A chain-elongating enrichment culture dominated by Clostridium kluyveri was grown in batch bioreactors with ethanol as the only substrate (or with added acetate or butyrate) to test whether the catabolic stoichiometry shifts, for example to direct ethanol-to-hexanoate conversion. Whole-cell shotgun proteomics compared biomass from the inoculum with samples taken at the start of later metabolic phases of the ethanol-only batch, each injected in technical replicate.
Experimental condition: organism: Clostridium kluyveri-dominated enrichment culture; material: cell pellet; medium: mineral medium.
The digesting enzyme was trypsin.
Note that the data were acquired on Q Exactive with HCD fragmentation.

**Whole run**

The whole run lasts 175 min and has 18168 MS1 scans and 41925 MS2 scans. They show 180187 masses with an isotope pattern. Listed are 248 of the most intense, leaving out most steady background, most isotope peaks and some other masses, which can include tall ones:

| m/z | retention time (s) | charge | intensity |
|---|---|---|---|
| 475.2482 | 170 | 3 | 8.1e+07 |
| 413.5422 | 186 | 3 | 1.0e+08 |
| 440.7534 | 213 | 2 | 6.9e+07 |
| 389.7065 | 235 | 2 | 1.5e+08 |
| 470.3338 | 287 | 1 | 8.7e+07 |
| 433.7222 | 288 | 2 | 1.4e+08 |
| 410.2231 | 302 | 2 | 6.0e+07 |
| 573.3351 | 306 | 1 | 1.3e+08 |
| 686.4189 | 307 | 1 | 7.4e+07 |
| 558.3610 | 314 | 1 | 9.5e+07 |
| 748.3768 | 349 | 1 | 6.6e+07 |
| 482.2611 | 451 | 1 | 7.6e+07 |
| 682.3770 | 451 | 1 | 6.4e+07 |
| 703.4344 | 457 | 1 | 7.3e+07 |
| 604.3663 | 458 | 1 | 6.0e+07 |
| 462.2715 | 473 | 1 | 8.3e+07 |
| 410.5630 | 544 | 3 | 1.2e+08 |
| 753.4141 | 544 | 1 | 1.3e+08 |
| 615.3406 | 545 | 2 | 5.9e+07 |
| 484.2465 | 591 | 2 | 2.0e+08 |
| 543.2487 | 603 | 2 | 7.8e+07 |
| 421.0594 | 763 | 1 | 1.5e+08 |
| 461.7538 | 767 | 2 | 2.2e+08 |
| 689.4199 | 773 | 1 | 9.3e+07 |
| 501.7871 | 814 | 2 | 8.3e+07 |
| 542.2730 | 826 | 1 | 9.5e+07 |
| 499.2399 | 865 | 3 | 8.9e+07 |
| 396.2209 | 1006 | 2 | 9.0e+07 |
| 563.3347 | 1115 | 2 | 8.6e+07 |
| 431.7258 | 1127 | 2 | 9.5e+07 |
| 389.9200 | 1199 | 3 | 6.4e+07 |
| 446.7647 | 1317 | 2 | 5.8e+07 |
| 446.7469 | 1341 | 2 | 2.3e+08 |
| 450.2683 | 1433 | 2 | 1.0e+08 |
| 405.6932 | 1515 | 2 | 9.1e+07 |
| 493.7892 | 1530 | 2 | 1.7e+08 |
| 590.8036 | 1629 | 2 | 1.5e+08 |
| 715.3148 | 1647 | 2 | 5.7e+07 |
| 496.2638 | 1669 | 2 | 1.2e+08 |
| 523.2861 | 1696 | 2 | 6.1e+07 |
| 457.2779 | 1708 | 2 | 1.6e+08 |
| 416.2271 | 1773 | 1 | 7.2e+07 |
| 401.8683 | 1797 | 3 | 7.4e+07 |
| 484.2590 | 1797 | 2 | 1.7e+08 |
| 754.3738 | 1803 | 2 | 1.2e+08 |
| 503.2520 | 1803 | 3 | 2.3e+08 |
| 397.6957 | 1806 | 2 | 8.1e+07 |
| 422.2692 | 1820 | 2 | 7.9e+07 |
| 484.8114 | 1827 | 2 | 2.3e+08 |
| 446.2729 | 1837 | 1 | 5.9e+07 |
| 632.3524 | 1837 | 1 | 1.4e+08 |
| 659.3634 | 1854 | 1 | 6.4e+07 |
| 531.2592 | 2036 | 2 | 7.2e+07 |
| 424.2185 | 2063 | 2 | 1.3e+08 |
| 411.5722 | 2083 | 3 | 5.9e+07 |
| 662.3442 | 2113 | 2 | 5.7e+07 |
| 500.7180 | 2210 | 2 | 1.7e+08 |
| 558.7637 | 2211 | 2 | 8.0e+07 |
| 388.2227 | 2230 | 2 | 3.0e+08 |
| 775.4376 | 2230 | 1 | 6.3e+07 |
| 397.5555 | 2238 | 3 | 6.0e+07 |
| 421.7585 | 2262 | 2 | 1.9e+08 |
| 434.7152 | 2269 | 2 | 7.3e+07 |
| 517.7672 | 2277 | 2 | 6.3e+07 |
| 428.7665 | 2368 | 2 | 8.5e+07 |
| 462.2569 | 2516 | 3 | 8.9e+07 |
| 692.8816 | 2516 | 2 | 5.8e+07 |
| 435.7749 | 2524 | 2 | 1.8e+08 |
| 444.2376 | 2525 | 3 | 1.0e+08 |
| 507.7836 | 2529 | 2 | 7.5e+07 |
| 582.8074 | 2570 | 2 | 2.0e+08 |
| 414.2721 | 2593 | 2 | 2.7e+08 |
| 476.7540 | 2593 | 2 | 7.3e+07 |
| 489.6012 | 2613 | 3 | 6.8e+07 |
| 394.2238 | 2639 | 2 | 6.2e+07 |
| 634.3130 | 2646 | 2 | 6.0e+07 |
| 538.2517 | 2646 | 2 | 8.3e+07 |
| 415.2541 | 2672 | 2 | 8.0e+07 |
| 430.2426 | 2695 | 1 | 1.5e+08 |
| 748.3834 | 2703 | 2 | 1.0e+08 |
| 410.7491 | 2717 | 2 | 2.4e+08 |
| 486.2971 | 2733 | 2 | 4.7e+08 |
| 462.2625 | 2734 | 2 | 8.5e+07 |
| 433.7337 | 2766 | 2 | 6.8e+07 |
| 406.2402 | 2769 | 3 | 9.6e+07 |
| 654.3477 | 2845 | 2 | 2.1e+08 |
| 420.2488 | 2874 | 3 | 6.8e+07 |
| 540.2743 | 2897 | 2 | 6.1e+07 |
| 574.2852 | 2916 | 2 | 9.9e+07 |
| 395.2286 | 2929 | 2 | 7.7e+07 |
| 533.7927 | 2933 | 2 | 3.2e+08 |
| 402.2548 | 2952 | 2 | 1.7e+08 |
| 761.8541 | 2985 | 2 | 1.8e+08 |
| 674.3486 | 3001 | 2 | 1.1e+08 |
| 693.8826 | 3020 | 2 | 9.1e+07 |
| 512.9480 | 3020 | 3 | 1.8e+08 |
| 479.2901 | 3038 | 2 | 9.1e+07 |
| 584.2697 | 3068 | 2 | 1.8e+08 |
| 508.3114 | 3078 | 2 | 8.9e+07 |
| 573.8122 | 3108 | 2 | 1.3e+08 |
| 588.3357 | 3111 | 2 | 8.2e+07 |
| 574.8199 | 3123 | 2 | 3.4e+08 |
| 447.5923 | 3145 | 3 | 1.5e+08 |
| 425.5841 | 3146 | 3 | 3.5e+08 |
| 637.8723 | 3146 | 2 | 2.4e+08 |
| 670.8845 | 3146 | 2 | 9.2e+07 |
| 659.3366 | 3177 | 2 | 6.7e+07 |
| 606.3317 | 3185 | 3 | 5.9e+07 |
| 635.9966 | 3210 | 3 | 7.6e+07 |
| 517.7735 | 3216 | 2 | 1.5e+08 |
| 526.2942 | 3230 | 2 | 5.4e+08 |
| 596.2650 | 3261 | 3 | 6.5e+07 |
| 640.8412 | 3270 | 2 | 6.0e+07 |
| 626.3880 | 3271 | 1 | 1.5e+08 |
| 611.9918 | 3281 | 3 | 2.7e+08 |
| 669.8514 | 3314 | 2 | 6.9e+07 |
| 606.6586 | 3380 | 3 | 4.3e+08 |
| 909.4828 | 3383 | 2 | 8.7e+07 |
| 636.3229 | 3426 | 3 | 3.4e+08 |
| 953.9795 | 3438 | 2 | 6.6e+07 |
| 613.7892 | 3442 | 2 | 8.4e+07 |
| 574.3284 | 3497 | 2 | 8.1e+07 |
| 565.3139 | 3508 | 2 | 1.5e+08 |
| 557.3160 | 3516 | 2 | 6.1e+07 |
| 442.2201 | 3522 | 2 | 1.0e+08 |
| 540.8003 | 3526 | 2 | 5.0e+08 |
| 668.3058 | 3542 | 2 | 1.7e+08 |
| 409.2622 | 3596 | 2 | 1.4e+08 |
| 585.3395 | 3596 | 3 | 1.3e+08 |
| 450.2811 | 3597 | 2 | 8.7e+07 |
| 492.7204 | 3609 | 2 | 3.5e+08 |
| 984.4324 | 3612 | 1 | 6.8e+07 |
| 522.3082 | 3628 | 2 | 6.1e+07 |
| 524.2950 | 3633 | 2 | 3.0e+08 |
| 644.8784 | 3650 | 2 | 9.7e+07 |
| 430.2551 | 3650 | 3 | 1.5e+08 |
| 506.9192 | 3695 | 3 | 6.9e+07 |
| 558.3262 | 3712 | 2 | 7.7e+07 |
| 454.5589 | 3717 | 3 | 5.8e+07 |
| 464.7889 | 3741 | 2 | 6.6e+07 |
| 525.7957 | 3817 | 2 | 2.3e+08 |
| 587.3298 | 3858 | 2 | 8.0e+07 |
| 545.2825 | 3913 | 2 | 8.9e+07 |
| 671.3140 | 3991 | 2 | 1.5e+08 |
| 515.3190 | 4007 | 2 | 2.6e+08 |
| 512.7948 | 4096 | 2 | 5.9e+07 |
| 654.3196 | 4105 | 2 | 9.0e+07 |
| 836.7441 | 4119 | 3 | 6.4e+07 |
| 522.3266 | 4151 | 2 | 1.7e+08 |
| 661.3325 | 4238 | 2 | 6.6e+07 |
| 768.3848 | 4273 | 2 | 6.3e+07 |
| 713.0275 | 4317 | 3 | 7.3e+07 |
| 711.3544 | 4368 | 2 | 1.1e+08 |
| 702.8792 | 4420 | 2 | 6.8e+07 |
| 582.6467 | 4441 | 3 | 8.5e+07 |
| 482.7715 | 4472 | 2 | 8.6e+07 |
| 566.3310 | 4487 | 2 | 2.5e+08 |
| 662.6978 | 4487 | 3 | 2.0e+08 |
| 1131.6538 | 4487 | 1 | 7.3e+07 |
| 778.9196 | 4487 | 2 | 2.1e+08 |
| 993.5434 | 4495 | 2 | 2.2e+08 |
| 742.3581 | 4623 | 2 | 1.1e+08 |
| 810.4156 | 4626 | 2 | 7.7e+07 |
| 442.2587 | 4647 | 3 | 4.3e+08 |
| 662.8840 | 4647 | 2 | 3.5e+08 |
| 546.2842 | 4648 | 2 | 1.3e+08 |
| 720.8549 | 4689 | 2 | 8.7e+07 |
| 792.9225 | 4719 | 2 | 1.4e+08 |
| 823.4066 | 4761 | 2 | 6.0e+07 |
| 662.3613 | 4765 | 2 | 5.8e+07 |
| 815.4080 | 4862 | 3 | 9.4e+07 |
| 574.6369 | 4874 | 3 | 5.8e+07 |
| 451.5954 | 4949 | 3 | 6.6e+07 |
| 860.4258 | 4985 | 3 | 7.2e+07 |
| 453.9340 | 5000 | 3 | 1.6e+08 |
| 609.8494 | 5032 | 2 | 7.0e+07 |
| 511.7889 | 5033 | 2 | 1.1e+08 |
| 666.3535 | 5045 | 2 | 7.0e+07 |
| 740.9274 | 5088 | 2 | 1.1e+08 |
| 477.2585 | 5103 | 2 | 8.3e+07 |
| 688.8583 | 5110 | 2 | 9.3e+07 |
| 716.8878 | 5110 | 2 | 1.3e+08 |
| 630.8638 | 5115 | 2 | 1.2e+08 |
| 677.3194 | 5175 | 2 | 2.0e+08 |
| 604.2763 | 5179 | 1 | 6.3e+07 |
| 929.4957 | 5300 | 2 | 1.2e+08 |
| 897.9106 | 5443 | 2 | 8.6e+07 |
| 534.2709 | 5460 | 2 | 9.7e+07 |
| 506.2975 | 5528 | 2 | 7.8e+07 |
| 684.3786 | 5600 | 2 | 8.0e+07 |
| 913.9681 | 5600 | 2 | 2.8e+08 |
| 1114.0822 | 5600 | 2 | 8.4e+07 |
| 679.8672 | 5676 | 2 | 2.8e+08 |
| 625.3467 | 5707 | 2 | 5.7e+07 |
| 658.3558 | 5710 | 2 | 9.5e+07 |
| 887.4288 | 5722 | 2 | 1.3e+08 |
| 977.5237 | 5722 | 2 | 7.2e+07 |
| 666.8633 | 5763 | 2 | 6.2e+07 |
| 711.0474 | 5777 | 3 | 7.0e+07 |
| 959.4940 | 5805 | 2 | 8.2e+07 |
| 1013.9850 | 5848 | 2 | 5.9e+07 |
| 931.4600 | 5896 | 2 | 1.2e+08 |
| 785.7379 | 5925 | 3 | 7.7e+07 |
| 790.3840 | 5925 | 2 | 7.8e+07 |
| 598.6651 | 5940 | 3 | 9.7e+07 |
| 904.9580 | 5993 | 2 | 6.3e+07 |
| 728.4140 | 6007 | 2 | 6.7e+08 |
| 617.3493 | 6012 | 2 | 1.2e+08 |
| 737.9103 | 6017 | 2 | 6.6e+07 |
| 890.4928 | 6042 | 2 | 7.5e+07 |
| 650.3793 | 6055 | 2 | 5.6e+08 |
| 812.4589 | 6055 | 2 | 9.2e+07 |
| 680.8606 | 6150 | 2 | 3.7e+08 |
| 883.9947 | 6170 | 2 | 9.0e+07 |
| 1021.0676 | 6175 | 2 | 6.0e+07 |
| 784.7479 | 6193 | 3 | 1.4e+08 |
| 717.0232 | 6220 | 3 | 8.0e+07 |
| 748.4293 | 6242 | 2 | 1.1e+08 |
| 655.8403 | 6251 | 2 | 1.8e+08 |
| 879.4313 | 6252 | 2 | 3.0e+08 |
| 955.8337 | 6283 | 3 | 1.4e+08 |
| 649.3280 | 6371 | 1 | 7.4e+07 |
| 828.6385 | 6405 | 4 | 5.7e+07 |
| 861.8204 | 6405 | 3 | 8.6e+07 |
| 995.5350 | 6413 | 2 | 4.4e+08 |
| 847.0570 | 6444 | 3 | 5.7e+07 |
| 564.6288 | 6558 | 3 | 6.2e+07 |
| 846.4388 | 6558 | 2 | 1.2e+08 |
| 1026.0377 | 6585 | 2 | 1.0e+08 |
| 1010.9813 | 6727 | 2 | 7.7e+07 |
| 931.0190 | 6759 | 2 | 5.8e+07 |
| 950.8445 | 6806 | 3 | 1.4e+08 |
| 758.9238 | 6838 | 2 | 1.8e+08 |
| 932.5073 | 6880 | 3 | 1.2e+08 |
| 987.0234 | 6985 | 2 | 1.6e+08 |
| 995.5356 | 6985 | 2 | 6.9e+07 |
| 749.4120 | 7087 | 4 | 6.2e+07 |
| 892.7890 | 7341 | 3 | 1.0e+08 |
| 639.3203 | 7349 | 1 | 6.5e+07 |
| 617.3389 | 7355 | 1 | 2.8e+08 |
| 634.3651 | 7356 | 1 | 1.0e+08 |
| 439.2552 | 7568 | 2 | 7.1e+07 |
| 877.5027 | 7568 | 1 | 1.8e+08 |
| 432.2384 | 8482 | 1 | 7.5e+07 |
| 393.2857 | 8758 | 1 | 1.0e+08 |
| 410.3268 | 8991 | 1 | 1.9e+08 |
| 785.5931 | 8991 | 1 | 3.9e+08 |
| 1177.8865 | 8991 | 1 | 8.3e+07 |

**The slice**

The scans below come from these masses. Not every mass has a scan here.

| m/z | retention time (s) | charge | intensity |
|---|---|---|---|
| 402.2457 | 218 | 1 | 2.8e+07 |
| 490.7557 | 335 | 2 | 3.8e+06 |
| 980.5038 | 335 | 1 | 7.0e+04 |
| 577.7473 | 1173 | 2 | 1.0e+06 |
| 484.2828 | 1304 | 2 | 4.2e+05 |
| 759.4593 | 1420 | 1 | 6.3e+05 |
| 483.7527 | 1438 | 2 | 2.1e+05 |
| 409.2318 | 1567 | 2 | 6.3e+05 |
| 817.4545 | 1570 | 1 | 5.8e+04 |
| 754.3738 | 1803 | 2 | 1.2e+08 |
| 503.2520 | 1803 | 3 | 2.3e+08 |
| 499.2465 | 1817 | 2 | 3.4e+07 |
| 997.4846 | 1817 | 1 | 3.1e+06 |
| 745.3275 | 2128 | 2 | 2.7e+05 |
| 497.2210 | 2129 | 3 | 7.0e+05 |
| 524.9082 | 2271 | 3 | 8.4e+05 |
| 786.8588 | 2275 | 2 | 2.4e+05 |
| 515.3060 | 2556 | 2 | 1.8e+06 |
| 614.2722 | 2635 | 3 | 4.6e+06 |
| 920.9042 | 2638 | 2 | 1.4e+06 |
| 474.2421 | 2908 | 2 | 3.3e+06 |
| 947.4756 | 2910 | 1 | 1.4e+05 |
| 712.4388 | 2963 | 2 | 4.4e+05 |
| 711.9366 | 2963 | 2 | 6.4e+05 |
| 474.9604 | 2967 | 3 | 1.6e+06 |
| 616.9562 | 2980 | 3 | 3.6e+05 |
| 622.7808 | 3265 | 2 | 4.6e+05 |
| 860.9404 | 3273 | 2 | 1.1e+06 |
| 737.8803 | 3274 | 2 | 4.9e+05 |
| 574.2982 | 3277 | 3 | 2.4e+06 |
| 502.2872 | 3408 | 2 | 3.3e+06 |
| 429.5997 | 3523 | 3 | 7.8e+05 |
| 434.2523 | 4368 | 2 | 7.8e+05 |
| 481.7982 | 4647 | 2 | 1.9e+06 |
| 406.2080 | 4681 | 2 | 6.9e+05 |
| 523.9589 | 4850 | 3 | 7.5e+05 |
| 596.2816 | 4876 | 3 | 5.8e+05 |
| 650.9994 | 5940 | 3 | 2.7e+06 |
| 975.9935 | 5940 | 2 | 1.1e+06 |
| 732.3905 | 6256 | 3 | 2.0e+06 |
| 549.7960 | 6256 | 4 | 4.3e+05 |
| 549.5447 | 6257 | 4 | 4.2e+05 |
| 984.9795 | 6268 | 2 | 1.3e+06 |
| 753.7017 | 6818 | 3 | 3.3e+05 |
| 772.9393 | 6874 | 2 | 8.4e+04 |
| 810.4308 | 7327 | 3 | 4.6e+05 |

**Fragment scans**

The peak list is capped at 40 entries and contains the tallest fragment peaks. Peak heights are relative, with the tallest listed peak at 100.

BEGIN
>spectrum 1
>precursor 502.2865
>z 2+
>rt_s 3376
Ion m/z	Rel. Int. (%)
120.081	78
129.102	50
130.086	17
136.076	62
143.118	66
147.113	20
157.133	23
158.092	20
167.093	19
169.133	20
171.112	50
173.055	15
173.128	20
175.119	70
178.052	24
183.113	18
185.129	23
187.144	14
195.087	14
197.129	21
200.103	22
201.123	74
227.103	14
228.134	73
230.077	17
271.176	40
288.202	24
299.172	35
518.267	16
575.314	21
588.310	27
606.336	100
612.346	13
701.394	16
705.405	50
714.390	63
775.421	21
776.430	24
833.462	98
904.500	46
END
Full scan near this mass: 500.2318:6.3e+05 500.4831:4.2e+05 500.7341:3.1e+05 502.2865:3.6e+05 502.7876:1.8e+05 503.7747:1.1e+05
Identified fragments: 175.119 is y1 +R; 288.202 is y2 +L; 606.336 is y5 +GFN; 705.405 is y6 +V; 833.462 is y8 +GA; 904.500 is y9 +A; 171.112 is b2 +VA; 228.134 is b3 +G; 299.172 is b4 +A; 158.092 is y1-NH3; 271.176 is y2-NH3; 143.118 is a2; 200.103 is int. AGA; 120.081 is imm(F)
Likeliest peptide: VAGAVGFNLR (confidence 0.99)

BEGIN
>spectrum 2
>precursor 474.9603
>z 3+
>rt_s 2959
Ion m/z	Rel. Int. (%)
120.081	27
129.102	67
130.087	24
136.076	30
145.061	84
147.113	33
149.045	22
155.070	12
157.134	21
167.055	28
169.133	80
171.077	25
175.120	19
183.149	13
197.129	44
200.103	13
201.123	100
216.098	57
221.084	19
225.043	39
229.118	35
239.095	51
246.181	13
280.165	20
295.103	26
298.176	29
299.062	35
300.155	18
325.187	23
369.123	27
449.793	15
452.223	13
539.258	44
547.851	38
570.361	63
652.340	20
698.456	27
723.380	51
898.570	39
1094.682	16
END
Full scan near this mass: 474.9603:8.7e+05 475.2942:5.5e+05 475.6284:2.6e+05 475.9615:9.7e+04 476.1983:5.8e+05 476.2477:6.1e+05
Identified fragments: 147.113 is y1 +K; 246.181 is y2 +V; 570.361 is y5 +PVQ; 698.456 is y6 +K; 898.570 is y8 +TV; 449.793 is y8^2; 547.851 is y10^2 +PV; 145.061 is b2 +SG; 216.098 is b3 +A; 129.102 is y1-H2O; 130.087 is y1-NH3; 280.165 is int. PVT-H2O; 298.176 is int. PVT; 325.187 is int. PVQ
Likeliest peptide: SGALPVTVKPVQVK (confidence 0.99)

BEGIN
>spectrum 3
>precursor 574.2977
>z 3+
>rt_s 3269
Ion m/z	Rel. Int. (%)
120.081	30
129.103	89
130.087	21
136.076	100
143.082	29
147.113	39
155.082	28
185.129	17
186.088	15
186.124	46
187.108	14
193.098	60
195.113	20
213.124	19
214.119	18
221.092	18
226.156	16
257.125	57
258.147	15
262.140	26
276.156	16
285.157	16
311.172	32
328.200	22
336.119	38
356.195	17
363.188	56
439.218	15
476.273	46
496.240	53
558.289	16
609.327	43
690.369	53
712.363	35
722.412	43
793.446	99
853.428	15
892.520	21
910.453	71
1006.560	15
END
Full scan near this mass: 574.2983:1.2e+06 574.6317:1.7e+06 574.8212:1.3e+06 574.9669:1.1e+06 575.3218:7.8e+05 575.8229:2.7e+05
Identified fragments: 147.113 is y1 +K; 262.140 is y2 +D; 363.188 is y3 +T; 476.273 is y4 +L; 690.369 is y6 +DV; 853.428 is y7 +Y; 910.453 is y8 +G; 558.289 is b5; 712.363 is b7 +PG; 129.103 is y1-H2O; 130.087 is y1-NH3; 214.119 is int. GVG; 311.172 is int. PGVG; 336.119 is int. GYD; 136.076 is imm(Y)
Likeliest peptide: VKNSEPGVGYDVLTDK (confidence 0.99)
Likely also present: AANVALIGYEK [z=2] - 143.082 is b2; 257.125 is b3; 276.156 is y2; 356.195 is b4; 439.218 is y3; 496.240 is y4; 609.327 is y5; 722.412 is y6; 793.446 is y7; 892.520 is y8; 1006.560 is y9

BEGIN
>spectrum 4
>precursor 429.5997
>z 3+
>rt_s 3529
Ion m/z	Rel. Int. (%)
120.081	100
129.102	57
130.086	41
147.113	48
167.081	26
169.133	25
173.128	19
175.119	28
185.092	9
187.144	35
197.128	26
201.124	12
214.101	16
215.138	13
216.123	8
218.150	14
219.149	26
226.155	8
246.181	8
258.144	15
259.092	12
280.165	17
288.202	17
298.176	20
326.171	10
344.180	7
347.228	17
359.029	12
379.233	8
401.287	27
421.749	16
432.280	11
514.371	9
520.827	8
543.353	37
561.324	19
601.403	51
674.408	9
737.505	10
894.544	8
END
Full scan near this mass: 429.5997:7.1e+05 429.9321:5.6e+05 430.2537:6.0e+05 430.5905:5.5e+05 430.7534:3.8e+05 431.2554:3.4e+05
Identified fragments: 147.113 is y1 +K; 520.827 is y9^2; 129.102 is y1-H2O; 130.086 is y1-NH3; 258.144 is y2-H2O; 894.544 is b8-H2O; 219.149 is a2; 120.081 is imm(F)
Likeliest peptide: VFTLVRPVVEK (confidence 0.60)

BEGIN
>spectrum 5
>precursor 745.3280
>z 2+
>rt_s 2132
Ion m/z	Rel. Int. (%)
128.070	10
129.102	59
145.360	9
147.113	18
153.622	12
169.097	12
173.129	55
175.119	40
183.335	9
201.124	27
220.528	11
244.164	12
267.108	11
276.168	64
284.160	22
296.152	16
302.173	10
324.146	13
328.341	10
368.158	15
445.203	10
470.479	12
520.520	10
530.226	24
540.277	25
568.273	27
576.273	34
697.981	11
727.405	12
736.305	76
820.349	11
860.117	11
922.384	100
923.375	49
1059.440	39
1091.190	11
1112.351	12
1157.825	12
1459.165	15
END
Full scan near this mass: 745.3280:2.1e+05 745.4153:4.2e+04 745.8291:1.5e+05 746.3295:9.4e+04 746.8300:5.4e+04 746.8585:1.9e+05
Identified fragments: 175.119 is y1 +R; 276.168 is y2 +T; 576.273 is y6; 736.305 is y7 +C[+57.0215]; 922.384 is y8 +W; 1059.440 is y9 +H; 530.226 is y9^2; 201.124 is b2 +SL; 302.173 is b3 +T; 568.273 is b5 +EH; 445.203 is y4-NH3; 284.160 is b3-H2O; 173.129 is a2; 540.277 is a5; 267.108 is int. EH; 296.152 is int. HW-CO; 324.146 is int. HW; 368.158 is int. TEH
Likeliest peptide: SLTEHWC[+57.0215]GGGETR (confidence 0.99)

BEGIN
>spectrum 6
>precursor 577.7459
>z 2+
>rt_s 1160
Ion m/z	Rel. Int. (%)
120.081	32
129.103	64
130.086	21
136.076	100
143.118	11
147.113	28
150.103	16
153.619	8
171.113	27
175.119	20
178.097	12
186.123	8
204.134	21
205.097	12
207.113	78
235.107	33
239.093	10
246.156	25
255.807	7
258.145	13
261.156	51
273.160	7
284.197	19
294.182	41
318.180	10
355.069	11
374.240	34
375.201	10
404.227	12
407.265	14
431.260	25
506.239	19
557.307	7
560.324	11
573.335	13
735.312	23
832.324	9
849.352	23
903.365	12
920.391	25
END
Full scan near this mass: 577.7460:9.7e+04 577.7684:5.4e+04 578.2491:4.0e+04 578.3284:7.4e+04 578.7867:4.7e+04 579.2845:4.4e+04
Identified fragments: 175.119 is y1 +R; 246.156 is y2 +A; 375.201 is y3 +E; 506.239 is y4 +M; 735.312 is y7 +GGD; 849.352 is y8 +N; 920.391 is y9 +A; 235.107 is b2 +AY; 832.324 is y8-NH3; 903.365 is y9-NH3; 207.113 is a2; 136.076 is imm(Y)
Likeliest peptide: AYANGGDMEAR (confidence 0.99)

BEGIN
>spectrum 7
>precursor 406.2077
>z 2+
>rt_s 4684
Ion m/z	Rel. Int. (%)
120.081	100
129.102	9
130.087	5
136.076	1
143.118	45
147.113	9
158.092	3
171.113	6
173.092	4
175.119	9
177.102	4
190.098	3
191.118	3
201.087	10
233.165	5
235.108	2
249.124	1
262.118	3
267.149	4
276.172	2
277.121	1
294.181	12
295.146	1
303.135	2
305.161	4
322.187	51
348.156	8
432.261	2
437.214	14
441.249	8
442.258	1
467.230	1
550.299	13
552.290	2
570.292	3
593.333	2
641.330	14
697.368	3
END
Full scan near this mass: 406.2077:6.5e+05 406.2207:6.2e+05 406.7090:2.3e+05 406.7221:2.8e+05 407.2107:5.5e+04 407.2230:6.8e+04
Identified fragments: 175.119 is y1 +R; 322.187 is y2 +F; 437.214 is y3 +D; 550.299 is y4 +L; 697.368 is y5 +F; 262.118 is b3 +GGF; 158.092 is y1-NH3; 305.161 is y2-NH3; 120.081 is imm(F)
Likeliest peptide: GGFLDFR (confidence 0.90)

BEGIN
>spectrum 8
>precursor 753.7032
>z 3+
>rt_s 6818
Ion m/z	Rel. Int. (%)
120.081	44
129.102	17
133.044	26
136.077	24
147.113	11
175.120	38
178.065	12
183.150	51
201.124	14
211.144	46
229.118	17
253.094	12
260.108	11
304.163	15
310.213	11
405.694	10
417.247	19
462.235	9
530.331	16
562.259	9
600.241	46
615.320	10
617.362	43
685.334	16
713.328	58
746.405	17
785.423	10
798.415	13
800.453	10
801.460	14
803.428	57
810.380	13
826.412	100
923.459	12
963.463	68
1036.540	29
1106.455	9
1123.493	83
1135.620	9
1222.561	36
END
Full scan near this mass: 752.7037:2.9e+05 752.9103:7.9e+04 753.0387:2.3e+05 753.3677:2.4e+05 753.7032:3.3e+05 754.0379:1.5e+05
Identified fragments: 175.120 is y1 +R; 304.163 is y2 +E; 417.247 is y3 +L; 530.331 is y4 +L; 617.362 is y5 +S; 746.405 is y6 +E; 803.428 is y7 +G; 963.463 is y8 +C[+57.0215]; 1123.493 is y9 +C[+57.0215]; 1222.561 is y10 +V; 600.241 is b5; 713.328 is b6 +I; 826.412 is b7 +I; 923.459 is b8 +P; 462.235 is b8^2; 1036.540 is b9 +I; 1135.620 is b10 +V; 785.423 is y7-H2O; 1106.455 is y9-NH3; 685.334 is a6; 798.415 is a7; 183.150 is int. IP-CO; 201.124 is int. SL; 211.144 is int. IP; 229.118 is int. DI; 253.094 is int. HD; 260.108 is int. VC[+57.0215]; 310.213 is int. PIV; 120.081 is imm(F); 133.044 is imm(C(cam))
Likeliest peptide: AFEHDIIPIVC[+57.0215]C[+57.0215]GESLLER as its M+1 isotope (confidence 0.99)

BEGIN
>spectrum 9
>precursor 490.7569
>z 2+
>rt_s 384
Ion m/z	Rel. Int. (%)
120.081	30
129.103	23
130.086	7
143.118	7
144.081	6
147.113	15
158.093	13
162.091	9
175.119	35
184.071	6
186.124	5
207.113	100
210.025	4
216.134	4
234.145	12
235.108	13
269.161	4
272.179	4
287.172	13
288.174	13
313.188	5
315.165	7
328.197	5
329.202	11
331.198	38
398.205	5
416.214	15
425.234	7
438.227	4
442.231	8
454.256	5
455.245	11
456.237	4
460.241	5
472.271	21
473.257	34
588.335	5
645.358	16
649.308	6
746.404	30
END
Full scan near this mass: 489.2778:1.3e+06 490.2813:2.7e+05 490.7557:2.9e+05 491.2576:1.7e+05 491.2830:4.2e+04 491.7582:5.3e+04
Identified fragments: 147.113 is y1 +K; 234.145 is y2 +S; 331.198 is y3 +P; 460.241 is y4 +E; 588.335 is y5 +K; 645.358 is y6 +G; 746.404 is y7 +T; 235.108 is b2 +SF; 129.103 is y1-H2O; 130.086 is y1-NH3; 216.134 is y2-H2O; 313.188 is y3-H2O; 442.231 is y4-H2O; 207.113 is a2; 186.124 is int. GK; 269.161 is int. TGK-H2O; 287.172 is int. TGK; 315.165 is int. GKE; 416.214 is int. TGKE; 120.081 is imm(F)
Likeliest peptide: SFTGKEPSK (confidence 0.99)

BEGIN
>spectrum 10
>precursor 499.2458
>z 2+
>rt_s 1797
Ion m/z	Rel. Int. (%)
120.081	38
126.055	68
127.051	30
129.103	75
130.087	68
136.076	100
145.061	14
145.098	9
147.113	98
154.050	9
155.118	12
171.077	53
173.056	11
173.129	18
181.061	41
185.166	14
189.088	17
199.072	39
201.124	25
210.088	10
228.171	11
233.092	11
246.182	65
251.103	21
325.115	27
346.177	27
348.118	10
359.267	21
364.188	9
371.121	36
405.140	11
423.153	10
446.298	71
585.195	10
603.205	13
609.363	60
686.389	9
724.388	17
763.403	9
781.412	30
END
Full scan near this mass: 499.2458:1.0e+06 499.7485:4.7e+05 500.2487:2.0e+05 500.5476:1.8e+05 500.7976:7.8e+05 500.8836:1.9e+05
Identified fragments: 147.113 is y1 +K; 246.182 is y2 +V; 359.267 is y3 +L; 446.298 is y4 +S; 609.363 is y5 +Y; 724.388 is y6 +D; 781.412 is y7 +G; 129.103 is y1-H2O; 130.087 is y1-NH3; 228.171 is y2-H2O; 763.403 is y7-H2O; 199.072 is b2-H2O; 371.121 is b4-H2O; 189.088 is a2; 127.051 is int. SG-H2O; 145.061 is int. SG; 173.056 is int. GD; 173.129 is int. SL-CO; 201.124 is int. SL; 233.092 is int. YS-H2O; 251.103 is int. YS; 346.177 is int. YSL-H2O; 364.188 is int. YSL; 423.153 is int. SGDY; 136.076 is imm(Y)
Likeliest peptide: ESGDYSLVK (confidence 0.99)

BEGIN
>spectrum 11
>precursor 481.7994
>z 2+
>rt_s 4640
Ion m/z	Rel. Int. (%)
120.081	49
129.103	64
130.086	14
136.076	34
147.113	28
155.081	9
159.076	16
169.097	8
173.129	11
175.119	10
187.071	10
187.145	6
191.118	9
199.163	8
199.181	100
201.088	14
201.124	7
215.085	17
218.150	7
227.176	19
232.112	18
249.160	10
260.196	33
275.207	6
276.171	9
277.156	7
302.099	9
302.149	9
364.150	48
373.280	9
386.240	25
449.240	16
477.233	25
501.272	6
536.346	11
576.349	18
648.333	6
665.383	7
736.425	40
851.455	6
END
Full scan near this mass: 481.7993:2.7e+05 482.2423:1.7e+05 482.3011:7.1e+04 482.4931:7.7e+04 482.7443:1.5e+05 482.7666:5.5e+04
Identified fragments: 147.113 is y1 +K; 260.196 is y2 +L; 373.280 is y3 +I; 536.346 is y4 +Y; 665.383 is y5 +E; 736.425 is y6 +A; 227.176 is b2 +LI; 129.103 is y1-H2O; 130.086 is y1-NH3; 199.181 is a2; 364.150 is int. AEY; 477.233 is int. IAEY; 136.076 is imm(Y)
Likeliest peptide: LIAEYILK (confidence 0.99)

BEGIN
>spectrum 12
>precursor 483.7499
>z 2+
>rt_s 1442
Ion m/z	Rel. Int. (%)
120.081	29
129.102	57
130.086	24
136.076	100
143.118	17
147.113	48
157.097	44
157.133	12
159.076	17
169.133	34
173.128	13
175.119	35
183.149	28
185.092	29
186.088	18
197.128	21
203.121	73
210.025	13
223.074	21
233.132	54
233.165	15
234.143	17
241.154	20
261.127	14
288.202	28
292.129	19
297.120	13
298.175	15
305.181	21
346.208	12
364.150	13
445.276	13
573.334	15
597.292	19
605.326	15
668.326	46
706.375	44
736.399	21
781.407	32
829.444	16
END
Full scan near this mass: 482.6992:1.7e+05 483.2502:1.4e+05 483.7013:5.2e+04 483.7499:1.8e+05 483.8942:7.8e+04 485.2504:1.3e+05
Identified fragments: 147.113 is y1 +K; 234.143 is y2 +S; 305.181 is y3 +A; 597.292 is y5 +YE; 668.326 is y6 +A; 781.407 is y7 +L; 185.092 is b2 +SP; 298.175 is b3 +L; 129.102 is y1-H2O; 130.086 is y1-NH3; 157.097 is a2; 364.150 is int. AYE; 136.076 is imm(Y)
Likeliest peptide: SPLAYEASK as its M+1 isotope (confidence 0.95)

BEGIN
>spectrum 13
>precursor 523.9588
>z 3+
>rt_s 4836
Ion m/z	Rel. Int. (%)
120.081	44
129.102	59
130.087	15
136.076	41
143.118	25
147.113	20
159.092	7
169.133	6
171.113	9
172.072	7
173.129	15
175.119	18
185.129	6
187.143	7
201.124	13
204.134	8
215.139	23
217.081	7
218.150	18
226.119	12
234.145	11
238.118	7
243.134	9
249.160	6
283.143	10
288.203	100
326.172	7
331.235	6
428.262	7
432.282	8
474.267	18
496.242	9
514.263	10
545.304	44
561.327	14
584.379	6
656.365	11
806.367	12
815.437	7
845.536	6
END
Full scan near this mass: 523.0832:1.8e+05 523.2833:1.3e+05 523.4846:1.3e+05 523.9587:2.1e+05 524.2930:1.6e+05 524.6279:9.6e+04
Identified fragments: 175.119 is y1 +R; 288.203 is y2 +I; 474.267 is y4 +AD; 545.304 is y5 +A; 815.437 is y8 +GNV; 171.113 is b2 +GI; 656.365 is b6; 143.118 is a2
Likeliest peptide: GIDKELVGNVAADIR (confidence 0.99)
Likely also present: KKEVVFDTDEYIKPGTTVETLAK [z=5] - 147.113 is y1; 218.150 is y2; 331.235 is y3; 432.282 is y4; 561.327 is y5; 584.379 is b5

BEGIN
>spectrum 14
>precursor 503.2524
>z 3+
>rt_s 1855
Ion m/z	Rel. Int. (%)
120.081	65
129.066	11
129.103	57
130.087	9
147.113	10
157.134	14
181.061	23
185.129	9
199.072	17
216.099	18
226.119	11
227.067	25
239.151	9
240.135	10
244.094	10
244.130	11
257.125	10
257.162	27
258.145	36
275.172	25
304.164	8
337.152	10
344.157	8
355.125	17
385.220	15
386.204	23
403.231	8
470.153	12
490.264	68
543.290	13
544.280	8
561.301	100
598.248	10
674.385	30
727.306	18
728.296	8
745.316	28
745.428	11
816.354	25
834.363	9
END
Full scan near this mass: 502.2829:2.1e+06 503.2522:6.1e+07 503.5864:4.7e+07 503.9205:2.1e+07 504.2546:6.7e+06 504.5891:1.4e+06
Identified fragments: 147.113 is y1 +K; 275.172 is y2 +Q; 403.231 is y3 +Q; 490.264 is y4 +S; 561.301 is y5 +A; 674.385 is y6 +L; 745.428 is y7 +A; 834.363 is b7; 129.103 is y1-H2O; 130.087 is y1-NH3; 257.162 is y2-H2O; 258.145 is y2-NH3; 385.220 is y3-H2O; 386.204 is y3-NH3; 543.290 is y5-H2O; 544.280 is y5-NH3; 227.067 is b2-H2O; 355.125 is b3-H2O; 470.153 is b4-H2O; 598.248 is b5-H2O; 745.316 is b6-H2O; 816.354 is b7-H2O; 157.134 is int. AL-CO; 185.129 is int. AL; 216.099 is int. SQ; 244.094 is int. DQ; 244.130 is int. DK; 257.125 is int. QQ; 344.157 is int. SQQ; 120.081 is imm(F)
Likeliest peptide: EDQDKFALASQQK (confidence 0.99)

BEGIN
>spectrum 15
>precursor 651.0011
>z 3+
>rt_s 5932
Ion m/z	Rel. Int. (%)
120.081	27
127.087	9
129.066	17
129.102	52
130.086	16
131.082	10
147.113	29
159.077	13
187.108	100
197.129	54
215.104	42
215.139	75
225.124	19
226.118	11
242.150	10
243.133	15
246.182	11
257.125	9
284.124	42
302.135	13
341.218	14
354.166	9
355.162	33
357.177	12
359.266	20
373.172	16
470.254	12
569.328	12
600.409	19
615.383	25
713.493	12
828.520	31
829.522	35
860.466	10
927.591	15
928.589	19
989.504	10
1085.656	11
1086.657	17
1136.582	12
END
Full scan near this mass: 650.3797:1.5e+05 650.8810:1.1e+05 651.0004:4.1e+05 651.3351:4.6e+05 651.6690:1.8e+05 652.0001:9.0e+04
Identified fragments: 147.113 is y1 +K; 246.182 is y2 +V; 359.266 is y3 +L; 615.383 is y6 +GAQ; 860.466 is y8 +NM; 989.504 is y9 +E; 1136.582 is y10 +F; 243.133 is b2 +EI; 129.102 is y1-H2O; 130.086 is y1-NH3; 225.124 is b2-H2O; 354.166 is b3-H2O; 215.139 is a2; 257.125 is int. GAQ; 341.218 is int. QLV; 120.081 is imm(F)
Likeliest peptide: EIELSDKFENMGAQLVK (confidence 0.99)
Likely also present: DVSAVDLGAIVIK [z=2] - 215.104 is b2; 302.135 is b3; 373.172 is b4; 600.409 is y6; 713.493 is y7; 828.520 is y8; 927.591 is y9; 1085.656 is y11

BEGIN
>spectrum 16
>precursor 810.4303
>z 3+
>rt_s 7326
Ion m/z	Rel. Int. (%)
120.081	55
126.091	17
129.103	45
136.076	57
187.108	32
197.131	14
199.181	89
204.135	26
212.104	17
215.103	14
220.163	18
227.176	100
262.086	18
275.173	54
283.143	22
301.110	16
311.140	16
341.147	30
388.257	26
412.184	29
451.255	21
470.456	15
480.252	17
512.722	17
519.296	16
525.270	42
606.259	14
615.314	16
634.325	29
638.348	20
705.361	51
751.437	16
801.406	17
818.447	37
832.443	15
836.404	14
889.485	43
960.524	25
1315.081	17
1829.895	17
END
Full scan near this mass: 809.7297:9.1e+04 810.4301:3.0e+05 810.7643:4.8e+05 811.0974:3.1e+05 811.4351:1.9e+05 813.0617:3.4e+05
Identified fragments: 204.135 is y2 +GK; 275.173 is y3 +A; 388.257 is y4 +L; 519.296 is y5 +M; 634.325 is y6 +D; 705.361 is y7 +A; 818.447 is y8 +I; 889.485 is y9 +A; 960.524 is y10 +A; 227.176 is b2 +LI; 751.437 is b7; 129.103 is y1-H2O; 187.108 is y2-NH3; 199.181 is a2; 212.104 is int. PN; 262.086 is int. NM[+15.9949]; 341.147 is int. PNE; 412.184 is int. PNEA; 525.270 is int. PNEAI
Likeliest peptide: LILPNEAISSLGNM[+15.9949]AAIADMLAGK (confidence 0.90)

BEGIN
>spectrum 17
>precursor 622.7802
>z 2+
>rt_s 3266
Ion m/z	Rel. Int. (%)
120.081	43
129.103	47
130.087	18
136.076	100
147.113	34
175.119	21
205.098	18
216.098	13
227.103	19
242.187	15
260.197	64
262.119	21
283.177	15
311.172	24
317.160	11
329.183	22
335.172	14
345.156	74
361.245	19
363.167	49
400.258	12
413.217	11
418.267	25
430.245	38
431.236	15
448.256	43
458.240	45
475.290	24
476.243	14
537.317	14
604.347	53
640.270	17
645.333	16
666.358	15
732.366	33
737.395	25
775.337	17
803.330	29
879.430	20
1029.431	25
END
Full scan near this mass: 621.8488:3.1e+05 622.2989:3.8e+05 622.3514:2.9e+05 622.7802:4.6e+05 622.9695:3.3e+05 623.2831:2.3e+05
Identified fragments: 175.119 is y1 +R; 645.333 is y6; 732.366 is y7 +S; 879.430 is y8 +F; 120.081 is imm(F); 136.076 is imm(Y)
Likeliest peptide: DSYFSGGNEIR (confidence 0.90)

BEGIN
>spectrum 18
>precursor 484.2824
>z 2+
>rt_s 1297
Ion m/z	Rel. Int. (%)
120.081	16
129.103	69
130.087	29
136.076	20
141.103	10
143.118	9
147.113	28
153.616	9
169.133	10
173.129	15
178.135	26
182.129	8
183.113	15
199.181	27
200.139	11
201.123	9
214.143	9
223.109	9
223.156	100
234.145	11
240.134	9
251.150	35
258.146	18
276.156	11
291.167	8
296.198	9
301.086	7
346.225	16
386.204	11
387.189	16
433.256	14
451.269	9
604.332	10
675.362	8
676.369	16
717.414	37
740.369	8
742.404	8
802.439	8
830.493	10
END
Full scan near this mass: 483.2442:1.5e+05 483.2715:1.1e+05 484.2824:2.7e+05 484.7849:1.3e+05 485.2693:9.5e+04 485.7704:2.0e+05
Identified fragments: 147.113 is y1 +K; 276.156 is y2 +E; 604.332 is y5 +SIQ; 717.414 is y6 +L; 830.493 is y7 +I; 251.150 is b2 +HI; 451.269 is b4 +LS; 129.103 is y1-H2O; 130.087 is y1-NH3; 258.146 is y2-H2O; 386.204 is y3-H2O; 387.189 is y3-NH3; 346.225 is b3-H2O; 433.256 is b4-H2O; 223.156 is a2; 173.129 is int. LS-CO; 183.113 is int. LS-H2O; 201.123 is int. LS
Likeliest peptide: HILSIQEK (confidence 0.99)

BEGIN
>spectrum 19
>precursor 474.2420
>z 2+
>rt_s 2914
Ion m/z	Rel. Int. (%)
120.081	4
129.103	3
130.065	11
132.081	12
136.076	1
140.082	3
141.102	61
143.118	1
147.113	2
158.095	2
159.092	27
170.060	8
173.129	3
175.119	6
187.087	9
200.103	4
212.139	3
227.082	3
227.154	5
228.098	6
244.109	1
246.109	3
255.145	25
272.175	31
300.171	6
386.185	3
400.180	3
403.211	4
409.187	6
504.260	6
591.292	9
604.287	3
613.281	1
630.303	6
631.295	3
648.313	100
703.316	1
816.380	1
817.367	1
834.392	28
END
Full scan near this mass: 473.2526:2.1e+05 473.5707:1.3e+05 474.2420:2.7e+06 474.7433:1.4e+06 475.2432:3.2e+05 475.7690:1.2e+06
Identified fragments: 175.119 is y1 +R; 272.175 is y2 +P; 403.211 is y3 +M; 504.260 is y4 +T; 591.292 is y5 +S; 648.313 is y6 +G; 834.392 is y7 +W; 300.171 is b2 +IW; 158.095 is y1-NH3; 255.145 is y2-NH3; 386.185 is y3-NH3; 630.303 is y6-H2O; 816.380 is y7-H2O; 817.367 is y7-NH3; 409.187 is y7-NH3^2; 228.098 is int. GST-H2O; 244.109 is int. WG; 246.109 is int. GST; 159.092 is imm(W)
Likeliest peptide: IWGSTMPR (confidence 0.99)

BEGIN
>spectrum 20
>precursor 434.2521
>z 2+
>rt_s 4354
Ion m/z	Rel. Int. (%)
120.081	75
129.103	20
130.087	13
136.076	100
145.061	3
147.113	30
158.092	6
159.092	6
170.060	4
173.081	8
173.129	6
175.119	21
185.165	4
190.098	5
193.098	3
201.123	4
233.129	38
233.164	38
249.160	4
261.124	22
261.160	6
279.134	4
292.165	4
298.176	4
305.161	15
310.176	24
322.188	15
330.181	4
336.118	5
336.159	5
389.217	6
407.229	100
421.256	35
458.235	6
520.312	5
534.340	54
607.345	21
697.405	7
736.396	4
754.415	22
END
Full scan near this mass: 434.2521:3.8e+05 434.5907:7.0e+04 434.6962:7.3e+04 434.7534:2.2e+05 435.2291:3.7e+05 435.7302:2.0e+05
Identified fragments: 147.113 is y1 +K; 310.176 is y2 +Y; 407.229 is y3 +P; 520.312 is y4 +L; 607.345 is y5 +S; 754.415 is y6 +F; 261.160 is b2 +IF; 129.103 is y1-H2O; 130.087 is y1-NH3; 292.165 is y2-H2O; 389.217 is y3-H2O; 736.396 is y6-H2O; 330.181 is b3-H2O; 233.164 is a2; 173.129 is int. SL-CO; 201.123 is int. SL; 233.129 is int. PY-CO; 261.124 is int. PY; 298.176 is int. SLP; 120.081 is imm(F); 136.076 is imm(Y)
Likeliest peptide: IFSLPYK (confidence 0.99)

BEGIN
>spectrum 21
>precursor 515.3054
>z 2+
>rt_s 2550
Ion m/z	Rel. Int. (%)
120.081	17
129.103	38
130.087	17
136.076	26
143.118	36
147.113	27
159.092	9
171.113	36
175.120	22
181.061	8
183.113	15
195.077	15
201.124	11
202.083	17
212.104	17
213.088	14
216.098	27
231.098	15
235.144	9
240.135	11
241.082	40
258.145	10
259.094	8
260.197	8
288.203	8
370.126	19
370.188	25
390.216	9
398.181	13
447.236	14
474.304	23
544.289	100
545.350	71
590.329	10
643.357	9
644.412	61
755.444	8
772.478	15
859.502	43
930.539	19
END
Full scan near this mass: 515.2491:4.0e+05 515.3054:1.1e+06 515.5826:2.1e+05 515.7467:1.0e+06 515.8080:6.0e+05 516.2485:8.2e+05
Identified fragments: 175.120 is y1 +R; 288.203 is y2 +L; 474.304 is y4 +SV; 644.412 is y6 +VA; 859.502 is y8 +SQ; 930.539 is y9 +A; 171.113 is b2 +VA; 258.145 is b3 +S; 755.444 is y7-NH3; 240.135 is b3-H2O; 143.118 is a2; 216.098 is int. SQ
Likeliest peptide: VASQVASVLR (confidence 0.99)

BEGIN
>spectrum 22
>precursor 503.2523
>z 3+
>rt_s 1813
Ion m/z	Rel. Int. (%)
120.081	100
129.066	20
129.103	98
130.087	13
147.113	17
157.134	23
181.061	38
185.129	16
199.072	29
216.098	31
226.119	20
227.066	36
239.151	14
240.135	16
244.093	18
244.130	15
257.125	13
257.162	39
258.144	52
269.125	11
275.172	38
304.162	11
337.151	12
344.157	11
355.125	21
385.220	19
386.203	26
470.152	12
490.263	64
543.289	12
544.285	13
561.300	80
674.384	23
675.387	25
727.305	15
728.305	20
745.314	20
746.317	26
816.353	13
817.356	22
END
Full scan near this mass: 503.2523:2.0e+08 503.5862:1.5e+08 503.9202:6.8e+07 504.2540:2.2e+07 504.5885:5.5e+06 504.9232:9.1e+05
Same precursor as scan 14. Shared peaks include that scan's y1, y2, y4, y5 and y6.
Identified fragments: 147.113 is y1 +K; 275.172 is y2 +Q; 490.263 is y4 +SQ; 561.300 is y5 +A; 674.384 is y6 +L; 129.103 is y1-H2O; 130.087 is y1-NH3; 257.162 is y2-H2O; 258.144 is y2-NH3; 385.220 is y3-H2O; 386.203 is y3-NH3; 543.289 is y5-H2O; 227.066 is b2-H2O; 355.125 is b3-H2O; 470.152 is b4-H2O; 745.314 is b6-H2O; 816.353 is b7-H2O; 157.134 is int. AL-CO; 185.129 is int. AL; 216.098 is int. SQ; 244.093 is int. DQ; 244.130 is int. DK; 257.125 is int. QQ; 344.157 is int. SQQ; 120.081 is imm(F)
Likeliest peptide: EDQDKFALASQQK (confidence 0.90)

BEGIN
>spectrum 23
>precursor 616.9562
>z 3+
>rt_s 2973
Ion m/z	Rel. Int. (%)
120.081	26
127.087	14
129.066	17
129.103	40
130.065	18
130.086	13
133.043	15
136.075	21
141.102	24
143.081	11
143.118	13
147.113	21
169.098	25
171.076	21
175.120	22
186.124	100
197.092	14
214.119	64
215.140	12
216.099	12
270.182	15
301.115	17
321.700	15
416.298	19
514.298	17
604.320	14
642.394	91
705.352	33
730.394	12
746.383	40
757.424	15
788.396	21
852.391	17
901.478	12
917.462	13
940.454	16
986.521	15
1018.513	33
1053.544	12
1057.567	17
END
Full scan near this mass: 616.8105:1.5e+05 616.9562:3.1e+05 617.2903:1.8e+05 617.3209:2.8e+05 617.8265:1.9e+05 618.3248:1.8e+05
Identified fragments: 147.113 is y1 +K; 416.298 is y3 +LR; 642.394 is y5 +PE; 321.700 is y5^2; 757.424 is y6 +D; 986.521 is y8 +TQ; 1057.567 is y9 +A; 216.099 is b2 +NT; 129.103 is y1-H2O; 130.086 is y1-NH3; 133.043 is imm(C(cam))
Likeliest peptide: NTC[+57.0215]DMGIATQDPELRK (confidence 0.90)

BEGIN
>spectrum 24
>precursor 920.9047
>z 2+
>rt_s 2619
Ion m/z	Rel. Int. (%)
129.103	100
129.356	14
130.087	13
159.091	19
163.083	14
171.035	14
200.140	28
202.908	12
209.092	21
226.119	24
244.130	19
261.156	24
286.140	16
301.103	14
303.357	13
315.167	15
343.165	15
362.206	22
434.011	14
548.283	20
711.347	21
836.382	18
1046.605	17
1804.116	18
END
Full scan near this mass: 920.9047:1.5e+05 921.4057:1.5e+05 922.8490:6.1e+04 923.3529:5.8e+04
Identified fragments: 261.156 is y2 +NK; 362.206 is y3 +T; 548.283 is y4 +W; 711.347 is y5 +Y; 200.140 is b2 +AK; 315.167 is b3 +D; 129.103 is y1-H2O; 130.087 is y1-NH3; 244.130 is y2-NH3; 286.140 is int. DAV; 343.165 is int. VQD; 159.091 is imm(W)
Likeliest peptide: AKDAVQDDDGDYWTNK (confidence 0.90)

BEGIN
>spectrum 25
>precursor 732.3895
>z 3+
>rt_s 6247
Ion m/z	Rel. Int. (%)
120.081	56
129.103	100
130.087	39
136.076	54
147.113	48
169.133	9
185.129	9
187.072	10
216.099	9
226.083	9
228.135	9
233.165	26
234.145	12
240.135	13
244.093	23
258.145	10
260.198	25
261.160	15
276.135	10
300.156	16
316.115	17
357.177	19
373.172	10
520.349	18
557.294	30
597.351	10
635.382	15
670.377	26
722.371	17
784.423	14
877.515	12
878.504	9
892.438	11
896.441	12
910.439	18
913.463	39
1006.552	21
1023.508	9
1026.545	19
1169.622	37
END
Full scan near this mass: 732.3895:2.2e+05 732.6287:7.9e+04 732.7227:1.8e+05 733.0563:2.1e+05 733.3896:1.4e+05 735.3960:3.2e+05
Identified fragments: 147.113 is y1 +K; 260.198 is y2 +I; 520.349 is y4 +FL; 635.382 is y5 +D; 877.515 is y7 +NK; 1006.552 is y8 +E; 1169.622 is y9 +Y; 258.145 is b2 +KE; 373.172 is b3 +D; 557.294 is b5 +AL; 670.377 is b6 +L; 784.423 is b7 +N; 913.463 is b8 +E; 1026.545 is b9 +I; 129.103 is y1-H2O; 130.087 is y1-NH3; 240.135 is b2-H2O; 896.441 is b8-NH3; 185.129 is int. AL; 187.072 is int. DA; 216.099 is int. NE-CO; 226.083 is int. NE-H2O; 228.135 is int. LN; 233.165 is int. FL-CO; 244.093 is int. NE; 261.160 is int. FL; 300.156 is int. DAL; 316.115 is int. EDA; 357.177 is int. LNE; 120.081 is imm(F); 136.076 is imm(Y)
Likeliest peptide: KEDALLNEIYENKDFLIK (confidence 0.99)

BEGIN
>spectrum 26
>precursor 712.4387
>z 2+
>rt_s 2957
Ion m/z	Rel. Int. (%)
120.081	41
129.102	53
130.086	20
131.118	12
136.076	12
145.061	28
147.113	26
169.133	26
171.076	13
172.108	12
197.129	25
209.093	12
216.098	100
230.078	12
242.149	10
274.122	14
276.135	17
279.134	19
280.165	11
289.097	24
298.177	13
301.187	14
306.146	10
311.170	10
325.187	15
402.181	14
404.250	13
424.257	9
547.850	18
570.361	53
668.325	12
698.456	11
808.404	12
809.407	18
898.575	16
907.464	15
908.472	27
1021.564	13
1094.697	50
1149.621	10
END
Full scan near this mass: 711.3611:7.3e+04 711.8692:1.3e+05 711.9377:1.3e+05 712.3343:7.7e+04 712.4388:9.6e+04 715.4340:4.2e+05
Identified fragments: 147.113 is y1 +K; 570.361 is y5; 698.456 is y6 +K; 898.575 is y8 +TV; 1094.697 is y10 +PV; 547.850 is y10^2; 145.061 is b2 +SG; 216.098 is b3 +A; 129.102 is y1-H2O; 130.086 is y1-NH3; 311.170 is b4-H2O; 242.149 is int. GAL; 280.165 is int. PVT-H2O; 298.177 is int. PVT; 325.187 is int. PVQ; 424.257 is int. PVQV
Likeliest peptide: SGALPVTVKPVQVK as its M+1 isotope (confidence 0.99)

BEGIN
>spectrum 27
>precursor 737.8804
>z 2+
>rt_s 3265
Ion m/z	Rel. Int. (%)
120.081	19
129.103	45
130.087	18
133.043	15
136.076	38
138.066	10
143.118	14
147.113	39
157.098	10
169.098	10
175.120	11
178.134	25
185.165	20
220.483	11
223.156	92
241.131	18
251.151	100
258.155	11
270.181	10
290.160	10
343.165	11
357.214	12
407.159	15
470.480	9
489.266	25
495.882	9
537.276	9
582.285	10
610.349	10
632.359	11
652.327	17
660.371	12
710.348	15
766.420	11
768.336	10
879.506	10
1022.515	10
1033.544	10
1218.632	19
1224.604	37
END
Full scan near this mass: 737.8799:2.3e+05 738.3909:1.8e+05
Identified fragments: 147.113 is y1 +K; 489.266 is y4 +DQV; 652.327 is y5 +Y; 1022.515 is y8 +EQI; 1224.604 is y10 +TT; 251.151 is b2 +HL; 582.285 is b5 +TTE; 710.348 is b6 +Q; 129.103 is y1-H2O; 130.087 is y1-NH3; 357.214 is y3-NH3; 223.156 is a2; 407.159 is int. YDQ; 136.076 is imm(Y)
Likeliest peptide: HLTTEQIYDQVK (confidence 0.99)

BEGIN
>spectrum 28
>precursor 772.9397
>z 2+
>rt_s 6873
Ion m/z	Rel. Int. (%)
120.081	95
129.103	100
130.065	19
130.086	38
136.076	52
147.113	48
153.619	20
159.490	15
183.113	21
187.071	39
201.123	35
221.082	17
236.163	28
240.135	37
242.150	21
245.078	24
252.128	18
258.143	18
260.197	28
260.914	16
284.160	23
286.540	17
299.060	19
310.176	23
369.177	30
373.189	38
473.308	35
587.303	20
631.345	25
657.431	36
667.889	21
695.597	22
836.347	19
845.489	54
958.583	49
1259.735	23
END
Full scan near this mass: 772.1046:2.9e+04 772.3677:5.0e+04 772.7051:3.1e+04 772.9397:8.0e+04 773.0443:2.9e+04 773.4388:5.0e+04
Identified fragments: no assignments
Likeliest peptide: none found

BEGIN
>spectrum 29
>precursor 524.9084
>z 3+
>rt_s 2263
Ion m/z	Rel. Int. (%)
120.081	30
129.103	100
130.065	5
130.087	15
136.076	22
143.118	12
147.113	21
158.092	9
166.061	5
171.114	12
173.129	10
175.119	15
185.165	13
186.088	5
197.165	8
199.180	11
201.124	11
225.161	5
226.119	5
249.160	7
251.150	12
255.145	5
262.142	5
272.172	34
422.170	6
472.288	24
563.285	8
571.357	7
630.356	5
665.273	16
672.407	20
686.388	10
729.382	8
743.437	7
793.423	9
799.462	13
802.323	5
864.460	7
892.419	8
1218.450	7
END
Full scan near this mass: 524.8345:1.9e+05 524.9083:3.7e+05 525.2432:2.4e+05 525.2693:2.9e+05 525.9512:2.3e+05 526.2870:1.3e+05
Identified fragments: 147.113 is y1 +K; 262.142 is y2 +D; 422.170 is y3 +C[+57.0215]; 665.273 is y5 +GW; 802.323 is y6 +H; 1218.450 is y10; 129.103 is y1-H2O; 130.087 is y1-NH3; 225.161 is b2-NH3
Likeliest peptide: KLIGDDEHGWC[+57.0215]DK (confidence 0.90)

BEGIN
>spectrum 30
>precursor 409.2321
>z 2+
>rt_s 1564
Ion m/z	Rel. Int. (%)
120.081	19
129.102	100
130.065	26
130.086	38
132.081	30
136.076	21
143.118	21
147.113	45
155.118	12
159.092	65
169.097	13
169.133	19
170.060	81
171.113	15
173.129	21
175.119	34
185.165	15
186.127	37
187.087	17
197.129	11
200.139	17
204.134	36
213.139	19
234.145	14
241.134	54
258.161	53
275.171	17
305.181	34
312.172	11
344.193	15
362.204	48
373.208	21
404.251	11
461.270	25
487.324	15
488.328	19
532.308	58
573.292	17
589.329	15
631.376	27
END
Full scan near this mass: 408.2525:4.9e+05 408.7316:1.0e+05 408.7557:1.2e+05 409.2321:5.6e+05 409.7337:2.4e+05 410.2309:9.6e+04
Identified fragments: 147.113 is y1 +K; 204.134 is y2 +G; 305.181 is y3 +T; 362.204 is y4 +G; 461.270 is y5 +V; 532.308 is y6 +A; 631.376 is y7 +V; 129.102 is y1-H2O; 130.086 is y1-NH3; 344.193 is y4-H2O; 258.161 is a2; 159.092 is imm(W)
Likeliest peptide: WVAVGTGK (confidence 0.99)

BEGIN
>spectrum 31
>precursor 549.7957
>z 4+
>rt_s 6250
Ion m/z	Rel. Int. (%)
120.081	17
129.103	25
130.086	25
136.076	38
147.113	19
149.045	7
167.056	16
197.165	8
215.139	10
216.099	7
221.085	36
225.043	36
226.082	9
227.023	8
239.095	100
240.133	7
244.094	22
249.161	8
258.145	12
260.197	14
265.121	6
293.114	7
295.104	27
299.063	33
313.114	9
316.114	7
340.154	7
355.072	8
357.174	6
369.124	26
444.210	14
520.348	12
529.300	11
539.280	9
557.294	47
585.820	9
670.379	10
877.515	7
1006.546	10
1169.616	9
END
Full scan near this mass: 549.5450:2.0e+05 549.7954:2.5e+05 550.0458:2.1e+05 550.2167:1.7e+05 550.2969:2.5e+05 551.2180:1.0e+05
Identified fragments: 147.113 is y1 +K; 260.197 is y2 +I; 520.348 is y4 +FL; 877.515 is y7 +NKD; 1169.616 is y9 +YE; 258.145 is b2 +KE; 444.210 is b4 +DA; 557.294 is b5 +L; 670.379 is b6 +L; 129.103 is y1-H2O; 130.086 is y1-NH3; 240.133 is b2-H2O; 539.280 is b5-H2O; 529.300 is a5; 316.114 is int. EDA; 357.174 is int. LNE; 120.081 is imm(F); 136.076 is imm(Y)
Likeliest peptide: KEDALLNEIYENKDFLIK as its M+1 isotope (confidence 0.98)

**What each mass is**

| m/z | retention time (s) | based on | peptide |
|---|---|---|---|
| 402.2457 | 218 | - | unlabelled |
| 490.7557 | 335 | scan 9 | SFTGKEPSK |
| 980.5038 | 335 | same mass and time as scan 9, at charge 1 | SFTGKEPSK |
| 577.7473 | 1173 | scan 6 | AYANGGDMEAR |
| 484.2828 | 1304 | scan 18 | HILSIQEK |
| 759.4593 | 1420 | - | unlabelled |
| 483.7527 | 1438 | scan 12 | SPLAYEASK as its M+1 isotope |
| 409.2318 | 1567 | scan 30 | WVAVGTGK |
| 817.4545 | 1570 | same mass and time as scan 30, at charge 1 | WVAVGTGK |
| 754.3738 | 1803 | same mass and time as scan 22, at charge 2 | EDQDKFALASQQK |
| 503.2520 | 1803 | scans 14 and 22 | EDQDKFALASQQK |
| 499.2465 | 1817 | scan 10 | ESGDYSLVK |
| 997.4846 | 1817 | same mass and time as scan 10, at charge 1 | ESGDYSLVK |
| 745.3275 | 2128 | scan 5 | SLTEHWC[+57.0215]GGGETR |
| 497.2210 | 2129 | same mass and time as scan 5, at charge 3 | SLTEHWC[+57.0215]GGGETR |
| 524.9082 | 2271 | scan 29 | KLIGDDEHGWC[+57.0215]DK |
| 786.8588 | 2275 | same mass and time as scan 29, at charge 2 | KLIGDDEHGWC[+57.0215]DK |
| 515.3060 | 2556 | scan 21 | VASQVASVLR |
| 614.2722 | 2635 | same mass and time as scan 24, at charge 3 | AKDAVQDDDGDYWTNK |
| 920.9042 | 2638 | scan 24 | AKDAVQDDDGDYWTNK |
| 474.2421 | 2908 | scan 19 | IWGSTMPR |
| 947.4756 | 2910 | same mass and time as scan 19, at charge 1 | IWGSTMPR |
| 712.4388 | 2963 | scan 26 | SGALPVTVKPVQVK as its M+1 isotope |
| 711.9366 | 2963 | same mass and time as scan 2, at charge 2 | SGALPVTVKPVQVK |
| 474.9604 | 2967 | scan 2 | SGALPVTVKPVQVK |
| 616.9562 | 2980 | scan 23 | NTC[+57.0215]DMGIATQDPELRK |
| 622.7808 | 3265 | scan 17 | DSYFSGGNEIR |
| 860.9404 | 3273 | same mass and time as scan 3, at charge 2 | VKNSEPGVGYDVLTDK |
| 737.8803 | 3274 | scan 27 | HLTTEQIYDQVK |
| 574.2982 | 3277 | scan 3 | VKNSEPGVGYDVLTDK |
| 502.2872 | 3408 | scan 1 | VAGAVGFNLR |
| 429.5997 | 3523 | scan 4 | VFTLVRPVVEK (uncertain) |
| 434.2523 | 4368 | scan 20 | IFSLPYK |
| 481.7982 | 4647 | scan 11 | LIAEYILK |
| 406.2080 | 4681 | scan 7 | GGFLDFR |
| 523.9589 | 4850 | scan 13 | GIDKELVGNVAADIR |
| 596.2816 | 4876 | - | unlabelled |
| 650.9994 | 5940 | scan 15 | EIELSDKFENMGAQLVK |
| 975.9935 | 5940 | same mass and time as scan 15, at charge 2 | EIELSDKFENMGAQLVK |
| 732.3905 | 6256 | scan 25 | KEDALLNEIYENKDFLIK |
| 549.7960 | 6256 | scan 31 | KEDALLNEIYENKDFLIK as its M+1 isotope |
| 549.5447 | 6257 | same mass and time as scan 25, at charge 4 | KEDALLNEIYENKDFLIK |
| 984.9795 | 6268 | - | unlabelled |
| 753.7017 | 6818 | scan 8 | AFEHDIIPIVC[+57.0215]C[+57.0215]GESLLER as its M+1 isotope |
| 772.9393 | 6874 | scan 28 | unlabelled |
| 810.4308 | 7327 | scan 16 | LILPNEAISSLGNM[+15.9949]AAIADMLAGK |